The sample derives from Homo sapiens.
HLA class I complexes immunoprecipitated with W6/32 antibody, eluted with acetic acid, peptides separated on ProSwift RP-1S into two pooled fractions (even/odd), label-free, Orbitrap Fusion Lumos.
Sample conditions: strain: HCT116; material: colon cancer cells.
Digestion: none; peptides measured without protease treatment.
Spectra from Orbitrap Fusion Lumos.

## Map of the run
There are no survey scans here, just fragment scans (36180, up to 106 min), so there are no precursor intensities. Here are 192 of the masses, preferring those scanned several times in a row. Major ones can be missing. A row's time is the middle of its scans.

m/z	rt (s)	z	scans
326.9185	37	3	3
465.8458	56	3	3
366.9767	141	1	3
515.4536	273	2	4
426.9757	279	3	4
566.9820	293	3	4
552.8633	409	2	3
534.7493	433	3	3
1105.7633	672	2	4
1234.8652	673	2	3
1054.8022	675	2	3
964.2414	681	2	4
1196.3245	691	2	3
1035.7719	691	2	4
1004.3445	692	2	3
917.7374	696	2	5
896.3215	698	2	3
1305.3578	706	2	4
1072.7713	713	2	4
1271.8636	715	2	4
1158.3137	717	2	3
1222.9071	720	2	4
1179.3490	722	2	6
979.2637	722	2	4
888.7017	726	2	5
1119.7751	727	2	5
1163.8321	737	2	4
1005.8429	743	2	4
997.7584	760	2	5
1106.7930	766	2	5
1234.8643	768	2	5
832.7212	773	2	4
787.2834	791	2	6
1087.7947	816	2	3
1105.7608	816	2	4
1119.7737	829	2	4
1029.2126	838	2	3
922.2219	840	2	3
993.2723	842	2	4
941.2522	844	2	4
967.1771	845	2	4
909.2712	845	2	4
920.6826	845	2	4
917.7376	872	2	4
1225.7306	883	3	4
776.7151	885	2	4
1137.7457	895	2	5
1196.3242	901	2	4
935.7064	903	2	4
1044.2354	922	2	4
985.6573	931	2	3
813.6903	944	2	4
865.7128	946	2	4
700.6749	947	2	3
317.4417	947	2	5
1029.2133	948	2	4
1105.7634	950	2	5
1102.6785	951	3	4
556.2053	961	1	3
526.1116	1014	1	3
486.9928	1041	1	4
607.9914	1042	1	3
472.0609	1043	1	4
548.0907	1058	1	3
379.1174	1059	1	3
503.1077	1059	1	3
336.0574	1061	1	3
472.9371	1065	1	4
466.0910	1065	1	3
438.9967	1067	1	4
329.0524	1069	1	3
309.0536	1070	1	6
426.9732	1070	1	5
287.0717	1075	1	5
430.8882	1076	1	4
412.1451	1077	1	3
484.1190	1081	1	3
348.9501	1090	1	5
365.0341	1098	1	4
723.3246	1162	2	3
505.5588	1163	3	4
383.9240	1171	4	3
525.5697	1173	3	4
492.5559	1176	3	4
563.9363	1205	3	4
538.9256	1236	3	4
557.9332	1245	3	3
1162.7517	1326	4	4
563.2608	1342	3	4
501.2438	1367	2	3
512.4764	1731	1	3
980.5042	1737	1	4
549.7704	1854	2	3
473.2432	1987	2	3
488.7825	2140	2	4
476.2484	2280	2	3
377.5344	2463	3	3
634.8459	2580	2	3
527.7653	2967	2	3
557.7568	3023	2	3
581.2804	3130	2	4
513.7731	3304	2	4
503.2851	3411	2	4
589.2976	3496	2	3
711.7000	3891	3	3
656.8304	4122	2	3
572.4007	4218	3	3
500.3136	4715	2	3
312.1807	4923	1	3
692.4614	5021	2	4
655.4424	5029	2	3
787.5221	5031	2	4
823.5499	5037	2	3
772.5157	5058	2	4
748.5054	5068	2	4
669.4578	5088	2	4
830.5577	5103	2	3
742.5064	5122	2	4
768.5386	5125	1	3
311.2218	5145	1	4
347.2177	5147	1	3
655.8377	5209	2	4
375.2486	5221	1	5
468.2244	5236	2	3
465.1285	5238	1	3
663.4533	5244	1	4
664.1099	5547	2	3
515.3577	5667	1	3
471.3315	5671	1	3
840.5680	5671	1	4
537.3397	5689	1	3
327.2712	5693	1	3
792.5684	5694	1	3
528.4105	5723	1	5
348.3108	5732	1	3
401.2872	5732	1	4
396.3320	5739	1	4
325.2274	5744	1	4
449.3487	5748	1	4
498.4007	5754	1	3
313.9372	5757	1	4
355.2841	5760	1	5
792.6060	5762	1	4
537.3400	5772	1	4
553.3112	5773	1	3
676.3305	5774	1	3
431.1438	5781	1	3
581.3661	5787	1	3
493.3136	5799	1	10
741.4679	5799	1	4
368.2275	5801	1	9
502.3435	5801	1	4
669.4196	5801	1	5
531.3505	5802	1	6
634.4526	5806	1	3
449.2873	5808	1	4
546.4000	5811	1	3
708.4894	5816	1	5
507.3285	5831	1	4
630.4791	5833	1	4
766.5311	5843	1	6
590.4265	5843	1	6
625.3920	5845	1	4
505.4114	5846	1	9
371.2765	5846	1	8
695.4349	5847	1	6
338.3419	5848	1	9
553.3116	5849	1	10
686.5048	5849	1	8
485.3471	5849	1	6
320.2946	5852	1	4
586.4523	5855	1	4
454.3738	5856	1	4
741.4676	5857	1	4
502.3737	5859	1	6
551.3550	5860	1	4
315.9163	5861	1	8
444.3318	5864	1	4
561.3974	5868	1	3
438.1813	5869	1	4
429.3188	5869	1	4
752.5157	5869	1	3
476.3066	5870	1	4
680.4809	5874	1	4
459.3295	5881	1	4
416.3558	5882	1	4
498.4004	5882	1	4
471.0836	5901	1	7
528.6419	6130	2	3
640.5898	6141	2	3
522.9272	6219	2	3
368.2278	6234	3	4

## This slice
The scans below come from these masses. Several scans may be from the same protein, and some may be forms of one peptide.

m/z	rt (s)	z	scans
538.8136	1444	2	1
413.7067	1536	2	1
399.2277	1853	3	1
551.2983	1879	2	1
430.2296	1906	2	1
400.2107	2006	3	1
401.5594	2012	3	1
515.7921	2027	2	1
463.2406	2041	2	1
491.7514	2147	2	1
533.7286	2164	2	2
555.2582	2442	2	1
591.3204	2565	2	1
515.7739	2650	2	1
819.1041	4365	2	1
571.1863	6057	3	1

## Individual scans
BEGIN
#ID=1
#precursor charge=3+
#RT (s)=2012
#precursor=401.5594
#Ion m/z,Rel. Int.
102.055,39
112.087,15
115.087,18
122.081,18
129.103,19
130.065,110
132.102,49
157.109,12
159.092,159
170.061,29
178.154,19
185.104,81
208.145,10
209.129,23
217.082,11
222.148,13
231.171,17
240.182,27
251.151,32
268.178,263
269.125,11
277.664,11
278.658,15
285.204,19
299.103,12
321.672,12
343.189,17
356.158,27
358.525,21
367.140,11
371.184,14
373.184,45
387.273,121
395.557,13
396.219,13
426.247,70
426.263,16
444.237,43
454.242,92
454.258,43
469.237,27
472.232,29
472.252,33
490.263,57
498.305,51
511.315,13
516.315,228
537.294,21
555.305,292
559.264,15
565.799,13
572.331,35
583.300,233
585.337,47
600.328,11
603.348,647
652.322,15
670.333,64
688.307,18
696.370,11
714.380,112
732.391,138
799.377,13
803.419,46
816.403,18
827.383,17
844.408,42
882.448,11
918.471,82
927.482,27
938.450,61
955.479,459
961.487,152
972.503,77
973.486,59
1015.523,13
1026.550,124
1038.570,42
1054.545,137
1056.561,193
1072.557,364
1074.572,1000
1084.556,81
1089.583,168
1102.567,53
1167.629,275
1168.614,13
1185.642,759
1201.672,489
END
Rank 1: KRWESERVL (prob. 99%)
From: AP-3 complex subunit mu-1 (AP3M1, Q9Y2T2)
Matched peaks:
| m/z | ion |
|---|---|
| 132.102 | y(1) |
| 231.171 | y(2) |
| 387.273 | y(3) |
| 516.315 | y(4) |
| 603.348 | y(5) |
| 732.391 | y(6) |
| 918.471 | y(7) |
| 1074.572 | y(8) |
| 285.204 | b(2) |
| 600.328 | b(4) |
| 816.403 | b(6) |
| 972.503 | b(7) |
| 498.305 | y(4)-H2O |
| 585.337 | y(5)-H2O |
| 714.380 | y(6)-H2O |
| 1056.561 | y(8)-H2O |
| 268.178 | b(2)-NH3 |
| 454.258 | b(3)-NH3 |
| 583.300 | b(4)-NH3 |
| 670.333 | b(5)-NH3 |
| 799.377 | b(6)-NH3 |
| 955.479 | b(7)-NH3 |
| 1054.545 | b(8)-NH3 |
| 572.331 | a(4) |
| 395.557 | prec-H2O³⁺ |
| 217.082 | internal ES |
| 343.189 | internal RW |
| 373.184 | internal SER |
| 472.232 | internal RWE |
| 472.252 | internal SERV |
| 559.264 | internal RWES |
| 102.055 | immonium E |
| 112.087 | immonium R-NH3 |
| 159.092 | immonium W |

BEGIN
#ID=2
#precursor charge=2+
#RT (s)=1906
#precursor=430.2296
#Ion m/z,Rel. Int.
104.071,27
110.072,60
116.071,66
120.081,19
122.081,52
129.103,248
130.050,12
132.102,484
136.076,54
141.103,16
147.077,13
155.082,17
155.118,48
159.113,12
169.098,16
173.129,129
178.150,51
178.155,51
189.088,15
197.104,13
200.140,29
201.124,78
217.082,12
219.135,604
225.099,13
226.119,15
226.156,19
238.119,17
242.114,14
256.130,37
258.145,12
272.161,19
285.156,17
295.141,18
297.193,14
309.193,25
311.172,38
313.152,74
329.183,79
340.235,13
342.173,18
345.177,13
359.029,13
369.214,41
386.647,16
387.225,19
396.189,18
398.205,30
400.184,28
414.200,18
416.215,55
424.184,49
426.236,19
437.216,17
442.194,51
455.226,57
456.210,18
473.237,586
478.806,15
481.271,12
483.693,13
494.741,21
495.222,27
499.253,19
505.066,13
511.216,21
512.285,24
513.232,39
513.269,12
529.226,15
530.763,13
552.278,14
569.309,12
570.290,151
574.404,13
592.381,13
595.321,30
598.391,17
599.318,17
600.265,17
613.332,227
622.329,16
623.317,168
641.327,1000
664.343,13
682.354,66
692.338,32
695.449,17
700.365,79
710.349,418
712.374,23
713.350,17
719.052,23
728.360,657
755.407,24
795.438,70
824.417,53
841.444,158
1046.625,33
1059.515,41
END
Rank 1: KAESGPASL (prob. 99%)
From: Sterol regulatory element-binding protein 1 (SREBF1, P36956)
Matched peaks:
| m/z | ion |
|---|---|
| 132.102 | y(1) |
| 219.135 | y(2) |
| 387.225 | y(4) |
| 200.140 | b(2) |
| 329.183 | b(3) |
| 416.215 | b(4) |
| 473.237 | b(5) |
| 570.290 | b(6) |
| 641.327 | b(7) |
| 728.360 | b(8) |
| 201.124 | y(2)-H2O |
| 272.161 | y(3)-H2O |
| 369.214 | y(4)-H2O |
| 426.236 | y(5)-H2O |
| 513.269 | y(6)-H2O |
| 713.350 | y(8)-H2O |
| 311.172 | b(3)-H2O |
| 398.205 | b(4)-H2O |
| 455.226 | b(5)-H2O |
| 456.210 | b(5)-NH3 |
| 552.278 | b(6)-H2O |
| 623.317 | b(7)-H2O |
| 710.349 | b(8)-H2O |
| 613.332 | a(7) |
| 700.365 | a(8) |
| 141.103 | internal PA-CO |
| 155.082 | internal GP |
| 169.098 | internal PA |
| 189.088 | internal ES-CO |
| 217.082 | internal ES |
| 226.119 | internal GPA |
| 238.119 | internal PAS-H2O |
| 242.114 | internal SGP |
| 256.130 | internal PAS |
| 313.152 | internal SGPA |

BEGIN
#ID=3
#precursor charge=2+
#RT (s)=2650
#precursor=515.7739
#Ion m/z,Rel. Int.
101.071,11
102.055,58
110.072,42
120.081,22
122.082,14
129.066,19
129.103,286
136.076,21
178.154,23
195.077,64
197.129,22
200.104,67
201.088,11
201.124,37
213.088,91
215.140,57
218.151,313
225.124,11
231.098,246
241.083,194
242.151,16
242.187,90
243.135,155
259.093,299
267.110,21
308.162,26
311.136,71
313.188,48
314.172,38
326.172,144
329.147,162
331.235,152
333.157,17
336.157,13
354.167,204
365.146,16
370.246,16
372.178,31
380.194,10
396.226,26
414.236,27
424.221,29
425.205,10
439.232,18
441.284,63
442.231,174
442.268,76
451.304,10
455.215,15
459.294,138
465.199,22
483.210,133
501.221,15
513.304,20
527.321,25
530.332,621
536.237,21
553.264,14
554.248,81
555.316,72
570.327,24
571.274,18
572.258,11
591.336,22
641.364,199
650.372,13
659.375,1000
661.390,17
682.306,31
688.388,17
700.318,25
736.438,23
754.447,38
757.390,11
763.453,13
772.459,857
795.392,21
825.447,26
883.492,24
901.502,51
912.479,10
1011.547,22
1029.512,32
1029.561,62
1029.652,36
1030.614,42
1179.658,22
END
Rank 1: EEIEAQIKA (prob. 99%)
From: 26S proteasome non-ATPase regulatory subunit 9 (PSMD9, O00233)
Matched peaks:
| m/z | ion |
|---|---|
| 218.151 | y(2) |
| 331.235 | y(3) |
| 459.294 | y(4) |
| 530.332 | y(5) |
| 659.375 | y(6) |
| 772.459 | y(7) |
| 901.502 | y(8) |
| 259.093 | b(2) |
| 372.178 | b(3) |
| 501.221 | b(4) |
| 572.258 | b(5) |
| 700.318 | b(6) |
| 201.124 | y(2)-NH3 |
| 441.284 | y(4)-H2O |
| 442.268 | y(4)-NH3 |
| 513.304 | y(5)-NH3 |
| 641.364 | y(6)-H2O |
| 754.447 | y(7)-H2O |
| 883.492 | y(8)-H2O |
| 241.083 | b(2)-H2O |
| 354.167 | b(3)-H2O |
| 483.210 | b(4)-H2O |
| 554.248 | b(5)-H2O |
| 682.306 | b(6)-H2O |
| 795.392 | b(7)-H2O |
| 102.055 | a(1) |
| 231.098 | a(2) |
| 200.104 | internal AQ |
| 201.088 | internal EA |
| 215.140 | internal EI-CO |
| 225.124 | internal EI-H2O |
| 242.151 | internal QI |
| 242.187 | internal IK |
| 243.135 | internal EI |
| 311.136 | internal EAQ-H2O |
| 313.188 | internal AQI |
| 314.172 | internal IEA |
| 329.147 | internal EAQ |
| 370.246 | internal QIK |
| 442.231 | internal IEAQ |
| 101.071 | immonium Q |

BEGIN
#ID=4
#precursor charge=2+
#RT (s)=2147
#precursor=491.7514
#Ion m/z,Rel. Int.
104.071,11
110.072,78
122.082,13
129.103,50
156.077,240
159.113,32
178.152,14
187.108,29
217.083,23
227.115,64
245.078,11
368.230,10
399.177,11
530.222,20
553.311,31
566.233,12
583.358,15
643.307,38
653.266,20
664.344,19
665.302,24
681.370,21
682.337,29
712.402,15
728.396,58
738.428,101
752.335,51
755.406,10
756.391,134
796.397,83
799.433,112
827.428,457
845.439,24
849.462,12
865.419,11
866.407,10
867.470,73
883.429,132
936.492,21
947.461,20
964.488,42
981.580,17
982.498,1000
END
Rank 1: DEERLLAH (prob. 99%)
From: DNA-binding protein REPIN1 (REPIN1, Q9BWE0)
Matched peaks:
| m/z | ion |
|---|---|
| 156.077 | y(1) |
| 227.115 | y(2) |
| 738.428 | y(6) |
| 867.470 | y(7) |
| 245.078 | b(2) |
| 530.222 | b(4) |
| 643.307 | b(5) |
| 756.391 | b(6) |
| 827.428 | b(7) |
| 849.462 | y(7)-H2O |
| 217.083 | a(2) |
| 728.396 | a(6) |
| 799.433 | a(7) |
| 982.498 | prec |
| 110.072 | immonium H |

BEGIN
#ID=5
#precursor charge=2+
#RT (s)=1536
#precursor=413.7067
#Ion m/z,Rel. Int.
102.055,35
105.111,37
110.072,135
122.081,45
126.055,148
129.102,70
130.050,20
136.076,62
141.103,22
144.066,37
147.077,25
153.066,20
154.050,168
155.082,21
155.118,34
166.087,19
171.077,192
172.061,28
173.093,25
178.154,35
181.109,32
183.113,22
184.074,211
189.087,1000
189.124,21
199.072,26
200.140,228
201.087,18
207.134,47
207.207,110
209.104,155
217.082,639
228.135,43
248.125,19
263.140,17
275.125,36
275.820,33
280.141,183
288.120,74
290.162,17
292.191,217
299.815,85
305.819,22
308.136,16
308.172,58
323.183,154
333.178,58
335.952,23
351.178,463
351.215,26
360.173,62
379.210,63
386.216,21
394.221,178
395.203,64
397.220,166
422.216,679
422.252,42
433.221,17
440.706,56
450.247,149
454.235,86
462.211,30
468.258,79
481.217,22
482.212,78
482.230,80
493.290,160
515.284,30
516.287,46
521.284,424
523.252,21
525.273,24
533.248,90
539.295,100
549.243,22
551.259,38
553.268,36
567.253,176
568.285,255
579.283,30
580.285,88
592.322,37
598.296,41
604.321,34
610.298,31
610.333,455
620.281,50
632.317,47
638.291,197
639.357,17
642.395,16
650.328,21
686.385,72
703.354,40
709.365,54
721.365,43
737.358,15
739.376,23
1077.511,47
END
Rank 1: SEAAAHAVA (prob. 99%)
From: Nuclear respiratory factor 1 (NRF1, Q16656)
Matched peaks:
| m/z | ion |
|---|---|
| 189.124 | y(2) |
| 397.220 | y(4) |
| 468.258 | y(5) |
| 539.295 | y(6) |
| 610.333 | y(7) |
| 739.376 | y(8) |
| 217.082 | b(2) |
| 288.120 | b(3) |
| 567.253 | b(6) |
| 638.291 | b(7) |
| 737.358 | b(8) |
| 379.210 | y(4)-H2O |
| 721.365 | y(8)-H2O |
| 199.072 | b(2)-H2O |
| 549.243 | b(6)-H2O |
| 275.125 | b(6)-H2O²⁺ |
| 620.281 | b(7)-H2O |
| 189.087 | a(2) |
| 610.298 | a(7) |
| 709.365 | a(8) |
| 280.141 | internal AAH |
| 308.172 | internal HAV |
| 351.178 | internal AAAH |
| 102.055 | immonium E |
| 110.072 | immonium H |

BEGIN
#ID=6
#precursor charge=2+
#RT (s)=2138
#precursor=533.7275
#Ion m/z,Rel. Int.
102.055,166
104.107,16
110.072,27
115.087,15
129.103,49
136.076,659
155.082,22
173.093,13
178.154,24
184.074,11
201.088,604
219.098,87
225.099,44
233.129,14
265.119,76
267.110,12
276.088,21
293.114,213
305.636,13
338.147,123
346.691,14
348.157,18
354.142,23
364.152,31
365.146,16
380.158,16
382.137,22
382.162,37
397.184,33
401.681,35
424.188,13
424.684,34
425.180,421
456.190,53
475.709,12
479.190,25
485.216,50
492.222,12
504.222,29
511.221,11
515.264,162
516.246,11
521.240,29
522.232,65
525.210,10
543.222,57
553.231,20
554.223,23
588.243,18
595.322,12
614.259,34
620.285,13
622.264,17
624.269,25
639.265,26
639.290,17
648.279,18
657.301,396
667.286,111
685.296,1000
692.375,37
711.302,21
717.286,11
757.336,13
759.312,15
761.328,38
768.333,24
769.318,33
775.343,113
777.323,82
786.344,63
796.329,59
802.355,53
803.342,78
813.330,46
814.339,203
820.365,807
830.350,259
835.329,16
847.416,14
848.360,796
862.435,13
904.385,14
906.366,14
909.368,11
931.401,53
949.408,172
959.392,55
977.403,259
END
Rank 1: AEHSPYYEA (prob. 99%)
From: Heat shock protein 75 kDa, mitochondrial (TRAP1, Q12931)
Matched peaks:
| m/z | ion |
|---|---|
| 219.098 | y(2) |
| 382.162 | y(3) |
| 201.088 | b(2) |
| 338.147 | b(3) |
| 425.180 | b(4) |
| 522.232 | b(5) |
| 685.296 | b(6) |
| 848.360 | b(7) |
| 424.684 | b(7)²⁺ |
| 977.403 | b(8) |
| 364.152 | y(3)-H2O |
| 624.269 | y(5)-H2O |
| 711.302 | y(6)-H2O |
| 504.222 | b(5)-H2O |
| 667.286 | b(6)-H2O |
| 830.350 | b(7)-H2O |
| 959.392 | b(8)-H2O |
| 173.093 | a(2) |
| 397.184 | a(4) |
| 657.301 | a(6) |
| 820.365 | a(7) |
| 949.408 | a(8) |
| 525.210 | prec-NH3²⁺ |
| 225.099 | internal HS |
| 265.119 | internal YE-CO |
| 267.110 | internal EH |
| 293.114 | internal YE |
| 348.157 | internal SPY |
| 354.142 | internal EHS |
| 424.188 | internal PYY |
| 485.216 | internal HSPY |
| 511.221 | internal SPYY |
| 553.231 | internal PYYE |
| 102.055 | immonium E |
| 110.072 | immonium H |
| 136.076 | immonium Y |

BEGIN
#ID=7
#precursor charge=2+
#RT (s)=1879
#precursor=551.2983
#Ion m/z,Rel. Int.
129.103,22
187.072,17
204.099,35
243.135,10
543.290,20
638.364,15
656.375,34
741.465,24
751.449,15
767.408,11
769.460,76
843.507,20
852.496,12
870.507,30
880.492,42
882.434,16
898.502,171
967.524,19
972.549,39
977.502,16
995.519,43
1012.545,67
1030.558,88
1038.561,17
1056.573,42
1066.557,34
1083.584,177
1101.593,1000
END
Rank 1: EERKILENA (prob. 98%)
From: Signal transducer and activator of transcription 1-alpha/beta (STAT1, P42224)
Matched peaks:
| m/z | ion |
|---|---|
| 204.099 | y(2) |
| 843.507 | y(7) |
| 972.549 | y(8) |
| 543.290 | b(4) |
| 656.375 | b(5) |
| 769.460 | b(6) |
| 898.502 | b(7) |
| 1012.545 | b(8) |
| 187.072 | y(2)-NH3 |
| 638.364 | b(5)-H2O |
| 751.449 | b(6)-H2O |
| 880.492 | b(7)-H2O |
| 995.519 | b(8)-NH3 |
| 741.465 | a(6) |
| 870.507 | a(7) |
| 1101.593 | prec |

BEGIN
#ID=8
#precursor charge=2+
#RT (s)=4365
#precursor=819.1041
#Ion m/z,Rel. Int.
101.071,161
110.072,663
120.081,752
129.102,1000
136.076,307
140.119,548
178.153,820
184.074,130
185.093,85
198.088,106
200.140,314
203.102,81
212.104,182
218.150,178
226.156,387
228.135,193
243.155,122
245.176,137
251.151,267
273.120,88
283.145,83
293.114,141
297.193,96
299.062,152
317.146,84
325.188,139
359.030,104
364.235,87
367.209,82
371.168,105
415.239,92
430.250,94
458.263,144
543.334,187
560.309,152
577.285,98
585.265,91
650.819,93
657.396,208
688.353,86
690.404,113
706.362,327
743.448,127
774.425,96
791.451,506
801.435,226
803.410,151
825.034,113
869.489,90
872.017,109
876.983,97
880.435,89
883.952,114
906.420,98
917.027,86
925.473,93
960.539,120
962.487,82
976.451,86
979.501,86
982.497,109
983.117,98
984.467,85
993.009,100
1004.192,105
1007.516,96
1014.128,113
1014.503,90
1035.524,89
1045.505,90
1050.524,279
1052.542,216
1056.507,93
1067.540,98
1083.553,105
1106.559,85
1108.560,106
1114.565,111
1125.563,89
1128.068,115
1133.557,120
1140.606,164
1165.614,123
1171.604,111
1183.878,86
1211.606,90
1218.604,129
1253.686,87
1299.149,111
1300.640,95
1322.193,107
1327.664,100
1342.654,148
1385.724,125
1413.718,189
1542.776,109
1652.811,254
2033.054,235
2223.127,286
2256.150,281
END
Rank 1: none found

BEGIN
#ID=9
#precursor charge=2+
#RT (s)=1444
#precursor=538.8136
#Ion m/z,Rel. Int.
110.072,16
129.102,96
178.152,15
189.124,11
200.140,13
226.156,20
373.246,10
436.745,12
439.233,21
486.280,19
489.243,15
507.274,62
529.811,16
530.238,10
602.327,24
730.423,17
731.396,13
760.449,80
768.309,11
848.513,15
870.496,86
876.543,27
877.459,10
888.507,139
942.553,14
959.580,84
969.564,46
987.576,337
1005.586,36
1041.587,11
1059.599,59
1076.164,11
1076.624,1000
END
Rank 1: AERKFKQVA (prob. 99%)
From: DnaJ homolog subfamily B member 6 (DNAJB6, O75190)
Matched peaks:
| m/z | ion |
|---|---|
| 189.124 | y(2) |
| 876.543 | y(7) |
| 1005.586 | y(8) |
| 760.449 | b(6) |
| 888.507 | b(7) |
| 987.576 | b(8) |
| 870.496 | b(7)-H2O |
| 969.564 | b(8)-H2O |
| 959.580 | a(8) |
| 529.811 | prec-H2O²⁺ |
| 1076.624 | prec |

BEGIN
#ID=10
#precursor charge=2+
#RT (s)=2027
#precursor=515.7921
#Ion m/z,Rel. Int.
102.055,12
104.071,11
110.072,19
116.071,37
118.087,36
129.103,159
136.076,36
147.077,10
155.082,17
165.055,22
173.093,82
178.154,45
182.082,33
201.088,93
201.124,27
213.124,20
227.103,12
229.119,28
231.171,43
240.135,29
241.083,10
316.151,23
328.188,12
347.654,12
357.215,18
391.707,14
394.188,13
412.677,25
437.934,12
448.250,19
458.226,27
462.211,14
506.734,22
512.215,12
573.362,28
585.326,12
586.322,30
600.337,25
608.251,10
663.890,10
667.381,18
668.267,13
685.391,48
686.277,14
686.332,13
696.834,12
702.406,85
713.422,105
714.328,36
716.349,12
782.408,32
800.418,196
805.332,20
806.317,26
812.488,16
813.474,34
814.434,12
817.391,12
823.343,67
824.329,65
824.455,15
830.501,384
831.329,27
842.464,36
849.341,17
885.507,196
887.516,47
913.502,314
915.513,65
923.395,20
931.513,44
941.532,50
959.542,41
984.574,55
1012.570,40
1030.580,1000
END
Rank 1: AEKEKVDLV (prob. 99%)
From: Electron transfer flavoprotein subunit beta (ETFB, P38117)
Matched peaks:
| m/z | ion |
|---|---|
| 118.087 | y(1) |
| 231.171 | y(2) |
| 573.362 | y(5) |
| 702.406 | y(6) |
| 830.501 | y(7) |
| 959.542 | y(8) |
| 201.088 | b(2) |
| 458.226 | b(4) |
| 586.322 | b(5) |
| 685.391 | b(6) |
| 800.418 | b(7) |
| 913.502 | b(8) |
| 328.188 | y(3)-H2O |
| 812.488 | y(7)-H2O |
| 813.474 | y(7)-NH3 |
| 941.532 | y(8)-H2O |
| 667.381 | b(6)-H2O |
| 782.408 | b(7)-H2O |
| 391.707 | b(7)-H2O²⁺ |
| 448.250 | b(8)-H2O²⁺ |
| 173.093 | a(2) |
| 885.507 | a(8) |
| 1030.580 | prec |
| 357.215 | internal EKV |
| 102.055 | immonium E |

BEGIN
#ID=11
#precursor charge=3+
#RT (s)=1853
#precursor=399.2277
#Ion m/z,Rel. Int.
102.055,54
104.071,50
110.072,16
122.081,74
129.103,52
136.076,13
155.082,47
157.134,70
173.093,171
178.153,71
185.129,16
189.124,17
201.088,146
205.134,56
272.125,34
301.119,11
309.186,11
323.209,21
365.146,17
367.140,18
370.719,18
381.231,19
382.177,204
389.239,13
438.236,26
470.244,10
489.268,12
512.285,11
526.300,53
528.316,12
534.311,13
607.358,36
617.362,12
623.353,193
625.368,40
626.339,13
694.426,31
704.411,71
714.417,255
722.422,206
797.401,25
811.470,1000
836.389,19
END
Rank 1: AEALPPKDGKVA (prob. 99%)
From: Polyamine-transporting ATPase 13A3 (ATP13A3, Q9H7F0)
Matched peaks:
| m/z | ion |
|---|---|
| 189.124 | y(2) |
| 489.268 | y(5) |
| 617.362 | y(6) |
| 309.186 | y(6)²⁺ |
| 714.417 | y(7) |
| 811.470 | y(8) |
| 201.088 | b(2) |
| 272.125 | b(3) |
| 173.093 | a(2) |
| 157.134 | internal AL-CO |
| 185.129 | internal AL |
| 323.209 | internal PPK |
| 438.236 | internal PPKD |
| 526.300 | internal PKDGK |
| 623.353 | internal PPKDGK |
| 625.368 | internal PKDGKV |
| 102.055 | immonium E |

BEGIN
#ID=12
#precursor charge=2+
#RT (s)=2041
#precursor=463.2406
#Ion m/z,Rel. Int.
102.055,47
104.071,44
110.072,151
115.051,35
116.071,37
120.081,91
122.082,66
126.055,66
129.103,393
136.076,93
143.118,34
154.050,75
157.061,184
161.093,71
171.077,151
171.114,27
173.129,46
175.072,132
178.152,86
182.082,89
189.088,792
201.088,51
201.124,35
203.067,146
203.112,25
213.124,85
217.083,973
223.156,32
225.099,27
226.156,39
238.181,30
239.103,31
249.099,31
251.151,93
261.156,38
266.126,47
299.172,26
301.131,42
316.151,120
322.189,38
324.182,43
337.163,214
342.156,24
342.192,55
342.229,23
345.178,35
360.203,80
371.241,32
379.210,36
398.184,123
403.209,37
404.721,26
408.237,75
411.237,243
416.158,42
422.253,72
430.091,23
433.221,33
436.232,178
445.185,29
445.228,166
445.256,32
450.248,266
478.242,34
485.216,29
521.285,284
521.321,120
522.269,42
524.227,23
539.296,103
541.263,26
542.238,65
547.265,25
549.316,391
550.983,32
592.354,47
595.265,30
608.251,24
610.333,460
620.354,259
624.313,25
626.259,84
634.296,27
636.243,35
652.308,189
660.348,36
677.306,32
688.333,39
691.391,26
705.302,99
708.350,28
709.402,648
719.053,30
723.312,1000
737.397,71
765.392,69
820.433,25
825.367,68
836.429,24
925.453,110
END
Rank 1: SEVAQHLAA (prob. 99%)
From: Glycerol-3-phosphate dehydrogenase, mitochondrial (GPD2, P43304)
Matched peaks:
| m/z | ion |
|---|---|
| 161.093 | y(2) |
| 411.237 | y(4) |
| 539.296 | y(5) |
| 610.333 | y(6) |
| 709.402 | y(7) |
| 217.083 | b(2) |
| 316.151 | b(3) |
| 652.308 | b(6) |
| 765.392 | b(7) |
| 836.429 | b(8) |
| 522.269 | y(5)-NH3 |
| 820.433 | y(8)-H2O |
| 634.296 | b(6)-H2O |
| 189.088 | a(2) |
| 624.313 | a(6) |
| 737.397 | a(7) |
| 299.172 | internal VAQ |
| 322.189 | internal HLA |
| 337.163 | internal AQH |
| 379.210 | internal QHL |
| 436.232 | internal VAQH |
| 450.248 | internal AQHL |
| 102.055 | immonium E |
| 110.072 | immonium H |

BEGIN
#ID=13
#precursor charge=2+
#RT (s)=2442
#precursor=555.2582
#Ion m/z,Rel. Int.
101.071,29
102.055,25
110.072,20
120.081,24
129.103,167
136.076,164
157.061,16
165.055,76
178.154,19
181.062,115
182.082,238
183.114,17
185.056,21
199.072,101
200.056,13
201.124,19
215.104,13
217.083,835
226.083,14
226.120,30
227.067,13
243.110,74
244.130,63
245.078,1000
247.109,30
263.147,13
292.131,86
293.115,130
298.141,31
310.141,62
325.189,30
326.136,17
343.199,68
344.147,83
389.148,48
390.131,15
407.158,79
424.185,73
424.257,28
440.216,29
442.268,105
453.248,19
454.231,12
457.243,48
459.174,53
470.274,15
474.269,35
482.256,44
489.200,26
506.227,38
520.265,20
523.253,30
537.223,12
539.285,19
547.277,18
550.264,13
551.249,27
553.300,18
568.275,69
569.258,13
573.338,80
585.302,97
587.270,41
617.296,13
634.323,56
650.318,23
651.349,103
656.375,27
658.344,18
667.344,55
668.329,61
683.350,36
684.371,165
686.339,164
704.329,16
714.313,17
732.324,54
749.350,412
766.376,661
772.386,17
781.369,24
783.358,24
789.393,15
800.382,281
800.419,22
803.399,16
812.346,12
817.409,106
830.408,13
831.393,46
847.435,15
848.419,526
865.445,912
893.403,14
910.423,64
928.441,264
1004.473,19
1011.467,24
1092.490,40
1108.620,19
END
Rank 1: DEVDKVNQY (prob. 99%)
From: Phosphatidylinositide phosphatase SAC2 (INPP5F, Q9Y2H2)
Matched peaks:
| m/z | ion |
|---|---|
| 182.082 | y(1) |
| 310.141 | y(2) |
| 424.185 | y(3) |
| 523.253 | y(4) |
| 651.349 | y(5) |
| 766.376 | y(6) |
| 865.445 | y(7) |
| 245.078 | b(2) |
| 344.147 | b(3) |
| 459.174 | b(4) |
| 587.270 | b(5) |
| 686.339 | b(6) |
| 800.382 | b(7) |
| 928.441 | b(8) |
| 292.131 | y(2)-H2O |
| 293.115 | y(2)-NH3 |
| 407.158 | y(3)-NH3 |
| 506.227 | y(4)-NH3 |
| 634.323 | y(5)-NH3 |
| 749.350 | y(6)-NH3 |
| 847.435 | y(7)-H2O |
| 848.419 | y(7)-NH3 |
| 227.067 | b(2)-H2O |
| 326.136 | b(3)-H2O |
| 569.258 | b(5)-H2O |
| 668.329 | b(6)-H2O |
| 783.358 | b(7)-NH3 |
| 910.423 | b(8)-H2O |
| 217.083 | a(2) |
| 658.344 | a(6) |
| 772.386 | a(7) |
| 215.104 | internal VD |
| 243.110 | internal NQ |
| 244.130 | internal DK |
| 343.199 | internal VDK |
| 442.268 | internal VDKV |
| 457.243 | internal DKVN |
| 470.274 | internal KVNQ |
| 101.071 | immonium Q |
| 102.055 | immonium E |
| 136.076 | immonium Y |

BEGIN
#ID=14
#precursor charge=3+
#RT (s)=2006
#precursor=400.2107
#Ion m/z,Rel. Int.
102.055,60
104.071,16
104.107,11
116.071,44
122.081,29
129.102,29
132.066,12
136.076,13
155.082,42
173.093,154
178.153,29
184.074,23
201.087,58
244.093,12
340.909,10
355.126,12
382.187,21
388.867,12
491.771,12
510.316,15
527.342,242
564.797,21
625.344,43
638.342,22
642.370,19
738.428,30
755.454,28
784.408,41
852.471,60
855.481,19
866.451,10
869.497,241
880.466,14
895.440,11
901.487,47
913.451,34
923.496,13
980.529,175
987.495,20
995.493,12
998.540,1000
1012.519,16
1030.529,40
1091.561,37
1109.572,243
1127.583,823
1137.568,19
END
Rank 1: AEENLDRRVP (prob. 99%)
From: Glycerol-3-phosphate dehydrogenase, mitochondrial (GPD2, P43304)
Matched peaks:
| m/z | ion |
|---|---|
| 116.071 | y(1) |
| 527.342 | y(4) |
| 642.370 | y(5) |
| 755.454 | y(6) |
| 869.497 | y(7) |
| 998.540 | y(8) |
| 1127.583 | y(9) |
| 201.087 | b(2) |
| 510.316 | y(4)-NH3 |
| 625.344 | y(5)-NH3 |
| 738.428 | y(6)-NH3 |
| 852.471 | y(7)-NH3 |
| 980.529 | y(8)-H2O |
| 1109.572 | y(9)-H2O |
| 173.093 | a(2) |
| 244.093 | internal EN |
| 102.055 | immonium E |

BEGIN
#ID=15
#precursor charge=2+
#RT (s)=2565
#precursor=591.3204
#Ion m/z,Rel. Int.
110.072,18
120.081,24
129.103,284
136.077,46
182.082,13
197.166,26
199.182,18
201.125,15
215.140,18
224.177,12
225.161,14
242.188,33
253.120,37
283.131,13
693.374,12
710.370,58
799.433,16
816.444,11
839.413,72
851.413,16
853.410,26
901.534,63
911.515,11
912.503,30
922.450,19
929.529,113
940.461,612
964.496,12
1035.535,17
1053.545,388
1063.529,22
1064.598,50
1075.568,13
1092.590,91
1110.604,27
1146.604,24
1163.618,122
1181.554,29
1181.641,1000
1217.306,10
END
Rank 1: KLTEMRGIYA (prob. 99%)
From: Breast carcinoma-amplified sequence 4 (BCAS4, Q8TDM0)
Matched peaks:
| m/z | ion |
|---|---|
| 253.120 | y(2) |
| 710.370 | y(6) |
| 839.413 | y(7) |
| 940.461 | y(8) |
| 1053.545 | y(9) |
| 242.188 | b(2) |
| 816.444 | b(7) |
| 929.529 | b(8) |
| 1092.590 | b(9) |
| 922.450 | y(8)-H2O |
| 1035.535 | y(9)-H2O |
| 224.177 | b(2)-H2O |
| 225.161 | b(2)-NH3 |
| 911.515 | b(8)-H2O |
| 912.503 | b(8)-NH3 |
| 1075.568 | b(9)-NH3 |
| 901.534 | a(8) |
| 1064.598 | a(9) |
| 1181.641 | prec |
| 215.140 | internal LT |
| 136.077 | immonium Y |

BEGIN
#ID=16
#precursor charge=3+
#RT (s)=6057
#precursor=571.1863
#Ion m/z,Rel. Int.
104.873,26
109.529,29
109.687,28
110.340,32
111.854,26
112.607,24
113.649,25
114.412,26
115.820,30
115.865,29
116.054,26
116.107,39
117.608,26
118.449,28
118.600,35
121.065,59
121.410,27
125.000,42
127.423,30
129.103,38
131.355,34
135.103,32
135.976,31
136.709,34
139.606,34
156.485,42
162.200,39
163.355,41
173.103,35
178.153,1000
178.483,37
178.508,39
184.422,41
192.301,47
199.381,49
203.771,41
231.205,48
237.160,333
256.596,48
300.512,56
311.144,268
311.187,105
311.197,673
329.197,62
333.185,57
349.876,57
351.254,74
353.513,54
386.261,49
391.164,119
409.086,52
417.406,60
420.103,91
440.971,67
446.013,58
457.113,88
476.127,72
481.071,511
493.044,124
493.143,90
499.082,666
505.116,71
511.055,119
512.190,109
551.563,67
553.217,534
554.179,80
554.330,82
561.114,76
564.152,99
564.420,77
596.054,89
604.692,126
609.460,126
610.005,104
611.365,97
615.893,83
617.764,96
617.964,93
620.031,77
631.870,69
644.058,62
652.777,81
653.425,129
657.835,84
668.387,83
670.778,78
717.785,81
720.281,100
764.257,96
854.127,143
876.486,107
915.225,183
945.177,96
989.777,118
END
Rank 1: no confident match

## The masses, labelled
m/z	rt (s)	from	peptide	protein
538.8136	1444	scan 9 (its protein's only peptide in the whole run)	AERKFKQVA	DNAJB6 (rests on one peptide)
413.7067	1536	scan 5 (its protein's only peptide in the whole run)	SEAAAHAVA	NRF1 (rests on one peptide)
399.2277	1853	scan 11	AEALPPKDGKVA	ATP13A3
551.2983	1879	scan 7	EERKILENA	STAT1
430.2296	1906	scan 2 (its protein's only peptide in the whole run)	KAESGPASL	SREBF1 (rests on one peptide)
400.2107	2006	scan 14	AEENLDRRVP	GPD2
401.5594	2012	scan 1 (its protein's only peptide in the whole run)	KRWESERVL	AP3M1 (rests on one peptide)
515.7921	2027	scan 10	AEKEKVDLV	ETFB
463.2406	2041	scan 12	SEVAQHLAA	GPD2
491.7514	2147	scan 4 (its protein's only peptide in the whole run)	DEERLLAH	REPIN1 (rests on one peptide)
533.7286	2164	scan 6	AEHSPYYEA	TRAP1
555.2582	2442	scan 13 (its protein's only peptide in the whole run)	DEVDKVNQY	INPP5F (rests on one peptide)
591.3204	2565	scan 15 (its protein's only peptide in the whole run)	KLTEMRGIYA	BCAS4 (rests on one peptide)
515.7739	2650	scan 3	EEIEAQIKA	PSMD9
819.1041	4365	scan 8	not assigned	-
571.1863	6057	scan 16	not assigned	-

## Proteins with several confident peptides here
- Scans 12 and 14: 2 peptides of Glycerol-3-phosphate dehydrogenase, mitochondrial (GPD2, P43304). These scans cover residues 491-499 and 708-717 of its 727 residues.